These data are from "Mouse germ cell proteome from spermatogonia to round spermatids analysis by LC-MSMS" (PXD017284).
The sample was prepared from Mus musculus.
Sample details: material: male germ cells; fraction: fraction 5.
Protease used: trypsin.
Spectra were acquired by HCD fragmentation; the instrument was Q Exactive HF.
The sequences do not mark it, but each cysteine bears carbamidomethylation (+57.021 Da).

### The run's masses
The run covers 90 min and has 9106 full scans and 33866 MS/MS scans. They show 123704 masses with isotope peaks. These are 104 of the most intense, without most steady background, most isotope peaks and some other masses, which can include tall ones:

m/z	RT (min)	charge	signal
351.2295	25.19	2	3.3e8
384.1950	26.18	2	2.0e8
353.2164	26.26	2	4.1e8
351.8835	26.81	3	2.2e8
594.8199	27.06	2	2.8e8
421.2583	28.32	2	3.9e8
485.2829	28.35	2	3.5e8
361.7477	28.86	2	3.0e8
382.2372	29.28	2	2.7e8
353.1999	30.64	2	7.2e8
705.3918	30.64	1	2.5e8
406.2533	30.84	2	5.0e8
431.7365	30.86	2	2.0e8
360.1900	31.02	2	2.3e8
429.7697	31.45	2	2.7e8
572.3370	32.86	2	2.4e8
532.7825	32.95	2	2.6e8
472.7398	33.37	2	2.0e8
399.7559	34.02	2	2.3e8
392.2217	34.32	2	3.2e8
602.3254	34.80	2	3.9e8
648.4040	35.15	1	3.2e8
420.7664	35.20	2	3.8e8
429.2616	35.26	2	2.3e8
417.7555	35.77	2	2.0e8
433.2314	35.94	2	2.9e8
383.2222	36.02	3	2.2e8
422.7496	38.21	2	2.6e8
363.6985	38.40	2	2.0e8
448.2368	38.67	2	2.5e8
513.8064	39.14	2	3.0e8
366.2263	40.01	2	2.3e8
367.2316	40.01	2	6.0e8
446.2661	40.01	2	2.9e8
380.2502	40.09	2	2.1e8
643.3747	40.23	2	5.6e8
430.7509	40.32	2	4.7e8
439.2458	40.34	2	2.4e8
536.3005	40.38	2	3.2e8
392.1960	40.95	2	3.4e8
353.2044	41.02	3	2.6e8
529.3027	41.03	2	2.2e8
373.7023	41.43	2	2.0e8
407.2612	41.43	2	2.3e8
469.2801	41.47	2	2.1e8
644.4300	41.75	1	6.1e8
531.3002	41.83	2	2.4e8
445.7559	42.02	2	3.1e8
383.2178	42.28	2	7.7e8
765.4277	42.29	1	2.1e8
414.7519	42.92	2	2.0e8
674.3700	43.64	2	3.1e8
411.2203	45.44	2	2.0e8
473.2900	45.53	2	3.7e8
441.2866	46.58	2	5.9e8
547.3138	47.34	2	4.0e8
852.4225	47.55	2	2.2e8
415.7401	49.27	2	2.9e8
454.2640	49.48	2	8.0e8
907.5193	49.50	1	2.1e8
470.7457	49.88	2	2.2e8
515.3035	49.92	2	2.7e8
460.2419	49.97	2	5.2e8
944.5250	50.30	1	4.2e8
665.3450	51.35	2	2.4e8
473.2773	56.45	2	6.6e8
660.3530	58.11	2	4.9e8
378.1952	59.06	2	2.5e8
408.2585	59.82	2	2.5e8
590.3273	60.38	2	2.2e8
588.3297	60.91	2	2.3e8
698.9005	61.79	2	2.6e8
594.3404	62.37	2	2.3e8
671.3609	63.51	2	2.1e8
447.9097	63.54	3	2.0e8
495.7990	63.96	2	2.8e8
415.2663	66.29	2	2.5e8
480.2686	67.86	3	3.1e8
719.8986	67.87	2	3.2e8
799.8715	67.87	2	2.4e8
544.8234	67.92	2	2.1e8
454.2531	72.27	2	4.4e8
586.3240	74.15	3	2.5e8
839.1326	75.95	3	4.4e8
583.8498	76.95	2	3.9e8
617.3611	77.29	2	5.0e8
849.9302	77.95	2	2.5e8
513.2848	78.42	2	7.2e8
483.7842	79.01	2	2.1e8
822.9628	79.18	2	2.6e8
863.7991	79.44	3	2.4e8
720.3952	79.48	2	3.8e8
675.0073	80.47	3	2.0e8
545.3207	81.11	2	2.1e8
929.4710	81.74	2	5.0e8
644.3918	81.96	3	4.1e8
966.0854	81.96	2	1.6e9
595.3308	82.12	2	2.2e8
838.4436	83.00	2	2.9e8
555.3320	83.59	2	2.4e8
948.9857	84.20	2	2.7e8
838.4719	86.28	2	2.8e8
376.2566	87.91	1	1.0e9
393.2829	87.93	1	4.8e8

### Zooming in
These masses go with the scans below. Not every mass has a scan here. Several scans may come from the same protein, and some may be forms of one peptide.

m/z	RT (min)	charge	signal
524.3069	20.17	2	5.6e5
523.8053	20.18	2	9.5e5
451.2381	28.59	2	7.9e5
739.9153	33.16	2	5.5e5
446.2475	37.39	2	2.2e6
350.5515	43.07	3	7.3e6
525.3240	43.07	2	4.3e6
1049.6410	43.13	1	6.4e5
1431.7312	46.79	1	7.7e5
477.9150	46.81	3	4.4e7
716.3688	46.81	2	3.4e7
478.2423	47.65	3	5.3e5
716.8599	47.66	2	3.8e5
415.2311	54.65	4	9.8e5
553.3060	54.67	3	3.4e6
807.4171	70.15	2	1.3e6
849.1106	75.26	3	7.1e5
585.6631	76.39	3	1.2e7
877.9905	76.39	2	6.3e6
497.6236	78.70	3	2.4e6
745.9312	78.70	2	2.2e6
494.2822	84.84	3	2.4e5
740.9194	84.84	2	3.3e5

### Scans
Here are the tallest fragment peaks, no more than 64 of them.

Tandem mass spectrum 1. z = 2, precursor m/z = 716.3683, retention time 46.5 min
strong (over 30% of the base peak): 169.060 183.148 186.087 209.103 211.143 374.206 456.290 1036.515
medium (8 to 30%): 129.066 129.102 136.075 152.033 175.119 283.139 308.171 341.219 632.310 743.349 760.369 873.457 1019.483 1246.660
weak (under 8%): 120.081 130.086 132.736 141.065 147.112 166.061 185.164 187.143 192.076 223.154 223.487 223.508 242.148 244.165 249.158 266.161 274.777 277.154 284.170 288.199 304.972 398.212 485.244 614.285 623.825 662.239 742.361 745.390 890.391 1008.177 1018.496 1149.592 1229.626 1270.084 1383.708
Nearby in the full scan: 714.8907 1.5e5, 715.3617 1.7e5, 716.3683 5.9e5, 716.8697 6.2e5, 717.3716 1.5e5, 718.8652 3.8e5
Top hit: GQPIYIQFSNHK - 99%
Source protein: Polypyrimidine tract-binding protein 1 (Ptbp1, P17225)
Marked peaks: 147.112 = y1, 284.170 = y2, 398.212 = y3, 485.244 = y4, 632.310 = y5, 760.369 = y6, 873.457 = y7, 1036.515 = y8, 1149.592 = y9, 1246.660 = y10, 623.825 = y10++, 186.087 = b2, 283.139 = b3, 129.102 = y1-H2O, 130.086 = y1-NH3, 266.161 = y2-H2O, 742.361 = y6-H2O, 743.349 = y6-NH3, 1018.496 = y8-H2O, 1019.483 = y8-NH3, 1229.626 = y10-NH3, 169.060 = b2-NH3, 183.148 = internal PI-CO, 211.143 = internal PI, 242.148 = internal IQ, 249.158 = internal IY-CO, 277.154 = internal IY, 374.206 = internal PIY, 120.081 = immonium F, 136.075 = immonium Y

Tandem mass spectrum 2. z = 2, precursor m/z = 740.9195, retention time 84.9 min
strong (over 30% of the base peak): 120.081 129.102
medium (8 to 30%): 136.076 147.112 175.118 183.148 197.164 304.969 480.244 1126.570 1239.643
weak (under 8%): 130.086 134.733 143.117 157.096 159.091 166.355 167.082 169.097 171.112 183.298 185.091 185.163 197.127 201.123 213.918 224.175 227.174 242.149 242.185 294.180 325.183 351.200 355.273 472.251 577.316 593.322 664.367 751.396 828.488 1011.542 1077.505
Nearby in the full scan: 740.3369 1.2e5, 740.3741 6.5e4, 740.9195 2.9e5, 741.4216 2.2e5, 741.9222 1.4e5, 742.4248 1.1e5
Top hit: KIIDFLSALEGFK - 99%
Source protein: DNA mismatch repair protein Msh6 (Msh6, P54276)
Marked peaks: 147.112 = y1, 294.180 = y2, 351.200 = y3, 480.244 = y4, 593.322 = y5, 664.367 = y6, 751.396 = y7, 1011.542 = y9, 1126.570 = y10, 1239.643 = y11, 242.185 = b2, 355.273 = b3, 129.102 = y1-H2O, 130.086 = y1-NH3, 224.175 = b2-H2O, 120.081 = immonium F

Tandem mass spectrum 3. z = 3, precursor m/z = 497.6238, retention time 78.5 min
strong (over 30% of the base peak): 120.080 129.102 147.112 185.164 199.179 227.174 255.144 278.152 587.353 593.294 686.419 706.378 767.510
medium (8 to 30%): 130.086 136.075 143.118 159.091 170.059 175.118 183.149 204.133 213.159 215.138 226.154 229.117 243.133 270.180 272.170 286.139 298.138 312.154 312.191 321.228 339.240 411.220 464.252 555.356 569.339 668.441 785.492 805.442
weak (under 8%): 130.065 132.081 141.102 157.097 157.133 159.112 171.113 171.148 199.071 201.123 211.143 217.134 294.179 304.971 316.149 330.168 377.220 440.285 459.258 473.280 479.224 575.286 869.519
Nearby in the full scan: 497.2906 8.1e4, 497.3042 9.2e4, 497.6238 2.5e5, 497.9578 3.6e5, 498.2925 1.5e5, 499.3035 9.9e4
Top hit: KPITFVVLESVMK - 99%
Source protein: RNA N(6)-adenosine-methyltransferase METTL16 (Mettl16, Q9CQG2)
Marked peaks: 147.112 = y1, 278.152 = y2, 377.220 = y3, 464.252 = y4, 593.294 = y5, 706.378 = y6, 805.442 = y7, 226.154 = b2, 339.240 = b3, 440.285 = b4, 587.353 = b5, 294.179 = b5++, 686.419 = b6, 785.492 = b7, 129.102 = y1-H2O, 130.086 = y1-NH3, 575.286 = y5-H2O, 321.228 = b3-H2O, 569.339 = b5-H2O, 183.149 = internal PI-CO, 185.164 = internal VL-CO, 211.143 = internal PI, 213.159 = internal VL, 215.138 = internal IT, 243.133 = internal LE, 298.138 = internal ESV-H2O, 312.191 = internal PIT, 316.149 = internal ESV, 459.258 = internal PITF, 120.080 = immonium F

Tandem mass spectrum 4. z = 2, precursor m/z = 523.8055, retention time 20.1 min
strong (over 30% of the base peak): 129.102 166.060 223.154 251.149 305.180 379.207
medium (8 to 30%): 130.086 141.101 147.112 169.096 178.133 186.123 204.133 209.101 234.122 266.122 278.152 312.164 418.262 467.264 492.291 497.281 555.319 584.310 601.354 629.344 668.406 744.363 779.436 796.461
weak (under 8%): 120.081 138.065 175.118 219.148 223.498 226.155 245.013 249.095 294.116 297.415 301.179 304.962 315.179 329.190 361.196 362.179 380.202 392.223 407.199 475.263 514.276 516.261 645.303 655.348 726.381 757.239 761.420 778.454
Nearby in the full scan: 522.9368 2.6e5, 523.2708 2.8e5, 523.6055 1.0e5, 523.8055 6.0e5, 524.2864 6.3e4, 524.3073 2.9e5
Top hit: LHQLHITGK - 99%
Source protein: Sterol regulatory element-binding protein 2 (Srebf2, Q3U1N2)
Marked peaks: 147.112 = y1, 204.133 = y2, 305.180 = y3, 418.262 = y4, 555.319 = y5, 668.406 = y6, 796.461 = y7, 467.264 = y8++, 251.149 = b2, 379.207 = b3, 492.291 = b4, 629.344 = b5, 315.179 = b5++, 129.102 = y1-H2O, 130.086 = y1-NH3, 186.123 = y2-H2O, 778.454 = y7-H2O, 779.436 = y7-NH3, 361.196 = b3-H2O, 362.179 = b3-NH3, 475.263 = b4-NH3, 223.154 = a2, 601.354 = a5, 266.122 = internal HQ, 516.261 = internal HQLH

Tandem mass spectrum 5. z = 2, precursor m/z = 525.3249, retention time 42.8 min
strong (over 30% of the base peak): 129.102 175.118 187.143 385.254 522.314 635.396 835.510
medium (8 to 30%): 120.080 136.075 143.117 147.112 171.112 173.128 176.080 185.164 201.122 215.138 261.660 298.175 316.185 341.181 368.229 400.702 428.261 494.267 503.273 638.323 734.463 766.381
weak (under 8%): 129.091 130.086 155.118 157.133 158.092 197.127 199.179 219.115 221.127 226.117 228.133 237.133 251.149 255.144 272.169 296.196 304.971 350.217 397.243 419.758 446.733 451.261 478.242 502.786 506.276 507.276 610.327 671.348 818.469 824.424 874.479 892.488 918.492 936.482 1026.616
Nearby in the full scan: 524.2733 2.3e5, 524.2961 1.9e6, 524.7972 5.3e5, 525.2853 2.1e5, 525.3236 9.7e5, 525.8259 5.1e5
Top hit: TLTVLHPLR - 99%
Source protein: Protein YIPF5 (Yipf5, Q9EQQ2)
Marked peaks: 175.118 = y1, 385.254 = y3, 522.314 = y4, 261.660 = y4++, 635.396 = y5, 734.463 = y6, 835.510 = y7, 215.138 = b2, 316.185 = b3, 158.092 = y1-NH3, 368.229 = y3-NH3, 197.127 = b2-H2O, 298.175 = b3-H2O, 397.243 = b4-H2O, 187.143 = a2, 173.128 = internal TV-CO, 201.122 = internal TV, 251.149 = internal LH, 350.217 = internal VLH, 451.261 = internal TVLH

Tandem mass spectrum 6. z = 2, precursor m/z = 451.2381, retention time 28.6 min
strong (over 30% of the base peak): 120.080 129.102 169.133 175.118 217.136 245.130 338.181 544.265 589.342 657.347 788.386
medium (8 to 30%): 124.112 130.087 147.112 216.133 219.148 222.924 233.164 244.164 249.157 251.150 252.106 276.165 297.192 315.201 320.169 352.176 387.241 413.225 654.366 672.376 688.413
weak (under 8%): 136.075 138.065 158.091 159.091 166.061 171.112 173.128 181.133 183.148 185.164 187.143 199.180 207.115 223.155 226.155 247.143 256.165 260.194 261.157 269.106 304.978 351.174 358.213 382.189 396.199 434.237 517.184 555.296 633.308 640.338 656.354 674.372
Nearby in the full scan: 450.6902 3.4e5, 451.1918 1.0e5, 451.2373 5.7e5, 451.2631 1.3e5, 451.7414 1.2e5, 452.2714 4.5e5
Top hit: IMLMHTR - 99%
Source protein: Protein Mis18-beta (Oip5, A2AQ14)
Marked peaks: 175.118 = y1, 276.165 = y2, 413.225 = y3, 544.265 = y4, 657.347 = y5, 788.386 = y6, 245.130 = b2, 358.213 = b3, 158.091 = y1-NH3, 396.199 = y3-NH3, 320.169 = y5-H2O++, 217.136 = a2, 382.189 = internal LMH

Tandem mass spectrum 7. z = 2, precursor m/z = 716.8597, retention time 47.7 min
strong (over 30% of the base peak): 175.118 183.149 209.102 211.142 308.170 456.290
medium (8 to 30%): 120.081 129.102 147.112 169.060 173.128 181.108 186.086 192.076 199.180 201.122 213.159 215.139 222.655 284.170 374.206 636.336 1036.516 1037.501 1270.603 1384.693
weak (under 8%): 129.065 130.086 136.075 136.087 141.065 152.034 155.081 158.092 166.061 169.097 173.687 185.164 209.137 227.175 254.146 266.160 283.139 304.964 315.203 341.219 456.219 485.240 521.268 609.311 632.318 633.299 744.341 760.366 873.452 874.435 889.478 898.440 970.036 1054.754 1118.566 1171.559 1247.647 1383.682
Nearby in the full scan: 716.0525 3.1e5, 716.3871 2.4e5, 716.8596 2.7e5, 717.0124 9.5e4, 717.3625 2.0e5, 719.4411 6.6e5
Relative to scan 1, this peptide measures about 0.98 Da heavier. Shared peaks include that scan's b2, b3, y1 and y2. Shifted by that mass: scan 1's y5 to 633.299, y7 to 874.435, y8 to 1037.501, y10 to 1247.647.
Top hit: GQPIYIQFSN[Deamidated]HK - 85% or GQPIYIQ[Deamidated]FSNHK - 10%
The site of the modification is ambiguous.
Source protein: Polypyrimidine tract-binding protein 1 (Ptbp1, P17225)
Marked peaks for the first candidate: 147.112 = y1, 284.170 = y2, 633.299 = y5, 874.435 = y7, 1037.501 = y8, 1247.647 = y10, 186.086 = b2, 283.139 = b3, 129.102 = y1-H2O, 130.086 = y1-NH3, 266.160 = y2-H2O, 169.060 = b2-NH3, 158.092 = a2, 120.081 = immonium F, 136.075 = immonium Y

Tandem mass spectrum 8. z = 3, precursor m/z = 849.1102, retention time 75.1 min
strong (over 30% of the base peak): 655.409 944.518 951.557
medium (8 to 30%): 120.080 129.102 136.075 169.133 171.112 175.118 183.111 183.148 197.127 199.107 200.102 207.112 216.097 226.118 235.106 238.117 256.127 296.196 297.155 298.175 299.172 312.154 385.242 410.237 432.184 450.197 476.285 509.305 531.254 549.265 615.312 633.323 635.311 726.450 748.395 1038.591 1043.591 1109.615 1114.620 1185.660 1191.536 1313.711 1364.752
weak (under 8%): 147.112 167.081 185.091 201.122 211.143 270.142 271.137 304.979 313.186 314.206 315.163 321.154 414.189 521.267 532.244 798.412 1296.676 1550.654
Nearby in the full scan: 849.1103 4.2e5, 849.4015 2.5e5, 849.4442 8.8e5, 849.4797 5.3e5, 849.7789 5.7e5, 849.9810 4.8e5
Top hit: SFSQVPLSTFSPSAASPQAPALQVK - 90%
Source protein: Sterol regulatory element-binding protein 2 (Srebf2, Q3U1N2)
Marked peaks: 147.112 = y1, 655.409 = y6, 726.450 = y7, 951.557 = y9, 476.285 = y9++, 1038.591 = y10, 1109.615 = y11, 1364.752 = y14, 235.106 = b2, 450.197 = b4, 549.265 = b5, 129.102 = y1-H2O, 432.184 = b4-H2O, 531.254 = b5-H2O, 532.244 = b5-NH3, 207.112 = a2, 521.267 = a5, 238.117 = internal PSA-H2O, 256.127 = internal PSA, 297.155 = internal PQA, 298.175 = internal PLS, 313.186 = internal ALQ, 315.163 = internal SQV, 410.237 = internal PALQ, 509.305 = internal PALQV, 633.323 = internal PLSTFS, 120.080 = immonium F

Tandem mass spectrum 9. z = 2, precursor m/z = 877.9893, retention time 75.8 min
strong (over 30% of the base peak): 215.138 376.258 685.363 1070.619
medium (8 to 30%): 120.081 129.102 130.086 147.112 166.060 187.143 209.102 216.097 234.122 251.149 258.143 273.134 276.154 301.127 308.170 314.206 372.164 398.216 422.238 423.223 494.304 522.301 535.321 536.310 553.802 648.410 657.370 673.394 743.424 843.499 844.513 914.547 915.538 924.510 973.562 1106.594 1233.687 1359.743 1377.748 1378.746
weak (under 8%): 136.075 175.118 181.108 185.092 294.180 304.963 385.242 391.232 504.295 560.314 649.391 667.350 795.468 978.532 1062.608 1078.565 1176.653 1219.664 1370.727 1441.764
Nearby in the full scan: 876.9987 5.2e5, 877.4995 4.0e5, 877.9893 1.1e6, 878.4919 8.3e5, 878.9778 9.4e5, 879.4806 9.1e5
Top hit: TLVAHYPPVQILFEK - 99%
Source protein: DNA mismatch repair protein Msh6 (Msh6, P54276)
Marked peaks: 147.112 = y1, 276.154 = y2, 423.223 = y3, 536.310 = y4, 649.391 = y5, 973.562 = y8, 1070.619 = y9, 1233.687 = y10, 1370.727 = y11, 1441.764 = y12, 215.138 = b2, 314.206 = b3, 385.242 = b4, 522.301 = b5, 685.363 = b6, 978.532 = b9, 1106.594 = b10, 553.802 = b10++, 1219.664 = b11, 129.102 = y1-H2O, 130.086 = y1-NH3, 258.143 = y2-H2O, 504.295 = b5-H2O, 667.350 = b6-H2O, 187.143 = a2, 494.304 = a5, 657.370 = a6, 181.108 = internal AH-CO, 209.102 = internal AH, 273.134 = internal HY-CO, 294.180 = internal PPV, 301.127 = internal HY, 308.170 = internal VAH, 372.164 = internal AHY, 422.238 = internal PPVQ, 535.321 = internal PPVQI, 120.081 = immonium F, 136.075 = immonium Y

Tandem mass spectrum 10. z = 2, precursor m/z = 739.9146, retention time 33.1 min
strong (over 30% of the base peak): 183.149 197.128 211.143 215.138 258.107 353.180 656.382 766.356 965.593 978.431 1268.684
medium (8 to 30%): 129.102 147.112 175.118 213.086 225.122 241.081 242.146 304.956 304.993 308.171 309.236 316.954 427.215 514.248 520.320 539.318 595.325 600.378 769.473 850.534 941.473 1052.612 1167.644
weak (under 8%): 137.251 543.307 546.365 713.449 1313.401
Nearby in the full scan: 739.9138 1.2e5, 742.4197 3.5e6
Top hit: PITDSPVIGAQRPK - 99%
Source protein: Methionine adenosyltransferase 2 subunit beta (Mat2b, Q99LB6)
Marked peaks: 147.112 = y1, 656.382 = y6, 769.473 = y7, 965.593 = y9, 1052.612 = y10, 1167.644 = y11, 1268.684 = y12, 211.143 = b2, 427.215 = b4, 514.248 = b5, 129.102 = y1-H2O, 183.149 = a2, 197.128 = internal PV, 215.138 = internal IT, 242.146 = internal IGA

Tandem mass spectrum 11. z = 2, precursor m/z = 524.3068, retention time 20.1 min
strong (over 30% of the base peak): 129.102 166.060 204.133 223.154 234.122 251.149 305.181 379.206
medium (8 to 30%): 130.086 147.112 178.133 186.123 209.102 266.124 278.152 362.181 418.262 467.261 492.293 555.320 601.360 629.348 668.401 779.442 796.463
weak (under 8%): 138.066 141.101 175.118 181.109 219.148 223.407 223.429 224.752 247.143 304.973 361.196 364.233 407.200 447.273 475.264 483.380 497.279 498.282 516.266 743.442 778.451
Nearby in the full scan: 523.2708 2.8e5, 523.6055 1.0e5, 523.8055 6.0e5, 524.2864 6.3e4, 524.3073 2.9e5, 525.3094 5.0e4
Top hit: LHQLHITGK with an M+1 precursor - 99%
Source protein: Sterol regulatory element-binding protein 2 (Srebf2, Q3U1N2)
Marked peaks: 147.112 = y1, 204.133 = y2, 305.181 = y3, 418.262 = y4, 555.320 = y5, 668.401 = y6, 796.463 = y7, 467.261 = y8++, 251.149 = b2, 379.206 = b3, 492.293 = b4, 629.348 = b5, 129.102 = y1-H2O, 130.086 = y1-NH3, 186.123 = y2-H2O, 778.451 = y7-H2O, 779.442 = y7-NH3, 361.196 = b3-H2O, 362.181 = b3-NH3, 475.264 = b4-NH3, 223.154 = a2, 266.124 = internal HQ, 364.233 = internal LHI, 516.266 = internal HQLH

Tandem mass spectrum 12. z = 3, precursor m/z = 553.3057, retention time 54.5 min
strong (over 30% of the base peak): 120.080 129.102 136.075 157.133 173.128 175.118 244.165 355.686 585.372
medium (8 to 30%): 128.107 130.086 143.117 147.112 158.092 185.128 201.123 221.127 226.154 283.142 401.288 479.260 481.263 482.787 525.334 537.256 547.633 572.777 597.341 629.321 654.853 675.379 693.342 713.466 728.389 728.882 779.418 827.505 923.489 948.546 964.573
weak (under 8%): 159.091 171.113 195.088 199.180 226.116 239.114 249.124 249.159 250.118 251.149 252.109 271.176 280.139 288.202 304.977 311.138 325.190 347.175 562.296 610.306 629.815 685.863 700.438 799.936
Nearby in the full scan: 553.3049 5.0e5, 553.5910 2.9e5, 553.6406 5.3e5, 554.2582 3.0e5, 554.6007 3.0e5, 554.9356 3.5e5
Top hit: RGQRPDFTDAIILR - 99%
Source protein: Developmentally-regulated GTP-binding protein 2 (Drg2, Q9QXB9)
Marked peaks: 175.118 = y1, 288.202 = y2, 401.288 = y3, 700.438 = y6, 948.546 = y8, 355.686 = b6++, 537.256 = b9++, 572.777 = b10++, 629.321 = b11++, 685.863 = b12++, 158.092 = y1-NH3, 271.176 = y2-NH3, 481.263 = b4-NH3, 693.342 = b6-NH3, 347.175 = b6-NH3++, 547.633 = precursor-NH3+++, 120.080 = immonium F

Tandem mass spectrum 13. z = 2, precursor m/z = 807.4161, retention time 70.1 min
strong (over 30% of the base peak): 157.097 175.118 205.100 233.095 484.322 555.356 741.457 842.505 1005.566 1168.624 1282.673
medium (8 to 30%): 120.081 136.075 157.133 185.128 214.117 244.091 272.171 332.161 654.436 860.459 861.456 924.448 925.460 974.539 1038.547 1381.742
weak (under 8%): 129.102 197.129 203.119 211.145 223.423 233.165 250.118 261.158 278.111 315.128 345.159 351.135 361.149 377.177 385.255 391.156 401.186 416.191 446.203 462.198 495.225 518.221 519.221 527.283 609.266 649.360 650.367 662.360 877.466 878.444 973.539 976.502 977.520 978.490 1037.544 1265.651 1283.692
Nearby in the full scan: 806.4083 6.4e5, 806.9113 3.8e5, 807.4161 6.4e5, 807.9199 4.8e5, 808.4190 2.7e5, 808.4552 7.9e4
Top hit: TMVNYYTSVAPVLR - 99%
Source protein: Polypyrimidine tract-binding protein 1 (Ptbp1, P17225)
Marked peaks: 175.118 = y1, 484.322 = y4, 555.356 = y5, 741.457 = y7, 842.505 = y8, 1005.566 = y9, 1168.624 = y10, 1282.673 = y11, 1381.742 = y12, 233.095 = b2, 332.161 = b3, 446.203 = b4, 609.266 = b5, 1265.651 = y11-NH3, 205.100 = a2, 197.129 = internal PV, 214.117 = internal VN, 250.118 = internal NY-CO, 278.111 = internal NY, 345.159 = internal MVN, 377.177 = internal VNY, 136.075 = immonium Y

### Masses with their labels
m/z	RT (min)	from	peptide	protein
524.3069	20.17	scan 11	LHQLHITGK with an M+1 precursor	Srebf2
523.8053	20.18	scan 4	LHQLHITGK	Srebf2
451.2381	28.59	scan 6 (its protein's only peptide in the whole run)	IMLMHTR	Oip5 (rests on one peptide)
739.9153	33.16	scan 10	PITDSPVIGAQRPK	Mat2b
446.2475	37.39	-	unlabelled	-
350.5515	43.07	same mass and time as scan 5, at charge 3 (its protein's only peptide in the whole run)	TLTVLHPLR	Yipf5 (rests on one peptide)
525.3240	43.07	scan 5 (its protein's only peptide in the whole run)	TLTVLHPLR	Yipf5 (rests on one peptide)
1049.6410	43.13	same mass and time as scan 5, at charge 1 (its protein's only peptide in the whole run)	TLTVLHPLR	Yipf5 (rests on one peptide)
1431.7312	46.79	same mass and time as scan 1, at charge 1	GQPIYIQFSNHK	Ptbp1
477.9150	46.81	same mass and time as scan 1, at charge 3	GQPIYIQFSNHK	Ptbp1
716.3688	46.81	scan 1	GQPIYIQFSNHK	Ptbp1
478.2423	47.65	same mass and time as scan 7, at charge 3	GQPIYIQFSN[Deamidated]HK (site uncertain)	Ptbp1
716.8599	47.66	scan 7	GQPIYIQFSN[Deamidated]HK (site uncertain)	Ptbp1
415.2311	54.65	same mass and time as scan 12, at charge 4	RGQRPDFTDAIILR	Drg2
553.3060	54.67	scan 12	RGQRPDFTDAIILR	Drg2
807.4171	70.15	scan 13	TMVNYYTSVAPVLR	Ptbp1
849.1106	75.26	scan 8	SFSQVPLSTFSPSAASPQAPALQVK	Srebf2
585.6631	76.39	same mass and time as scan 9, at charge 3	TLVAHYPPVQILFEK	Msh6
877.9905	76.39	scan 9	TLVAHYPPVQILFEK	Msh6
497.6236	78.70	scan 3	KPITFVVLESVMK	Mettl16
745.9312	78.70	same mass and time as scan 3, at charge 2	KPITFVVLESVMK	Mettl16
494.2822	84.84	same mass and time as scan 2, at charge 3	KIIDFLSALEGFK	Msh6
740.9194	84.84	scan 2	KIIDFLSALEGFK	Msh6

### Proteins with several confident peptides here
- Scans 1, 7 and 13: 2 peptides of Polypyrimidine tract-binding protein 1 (Ptbp1, P17225). These scans cover residues 108-133 of its 555 residues.
- Scans 2 and 9: 2 peptides of DNA mismatch repair protein Msh6 (Msh6, P54276). These scans cover residues 583-597 and 851-863 of its 1358 residues.
- Scans 4, 8 and 11: 2 peptides of Sterol regulatory element-binding protein 2 (Srebf2, Q3U1N2). These scans cover residues 84-108 and 662-670 of its 1130 residues.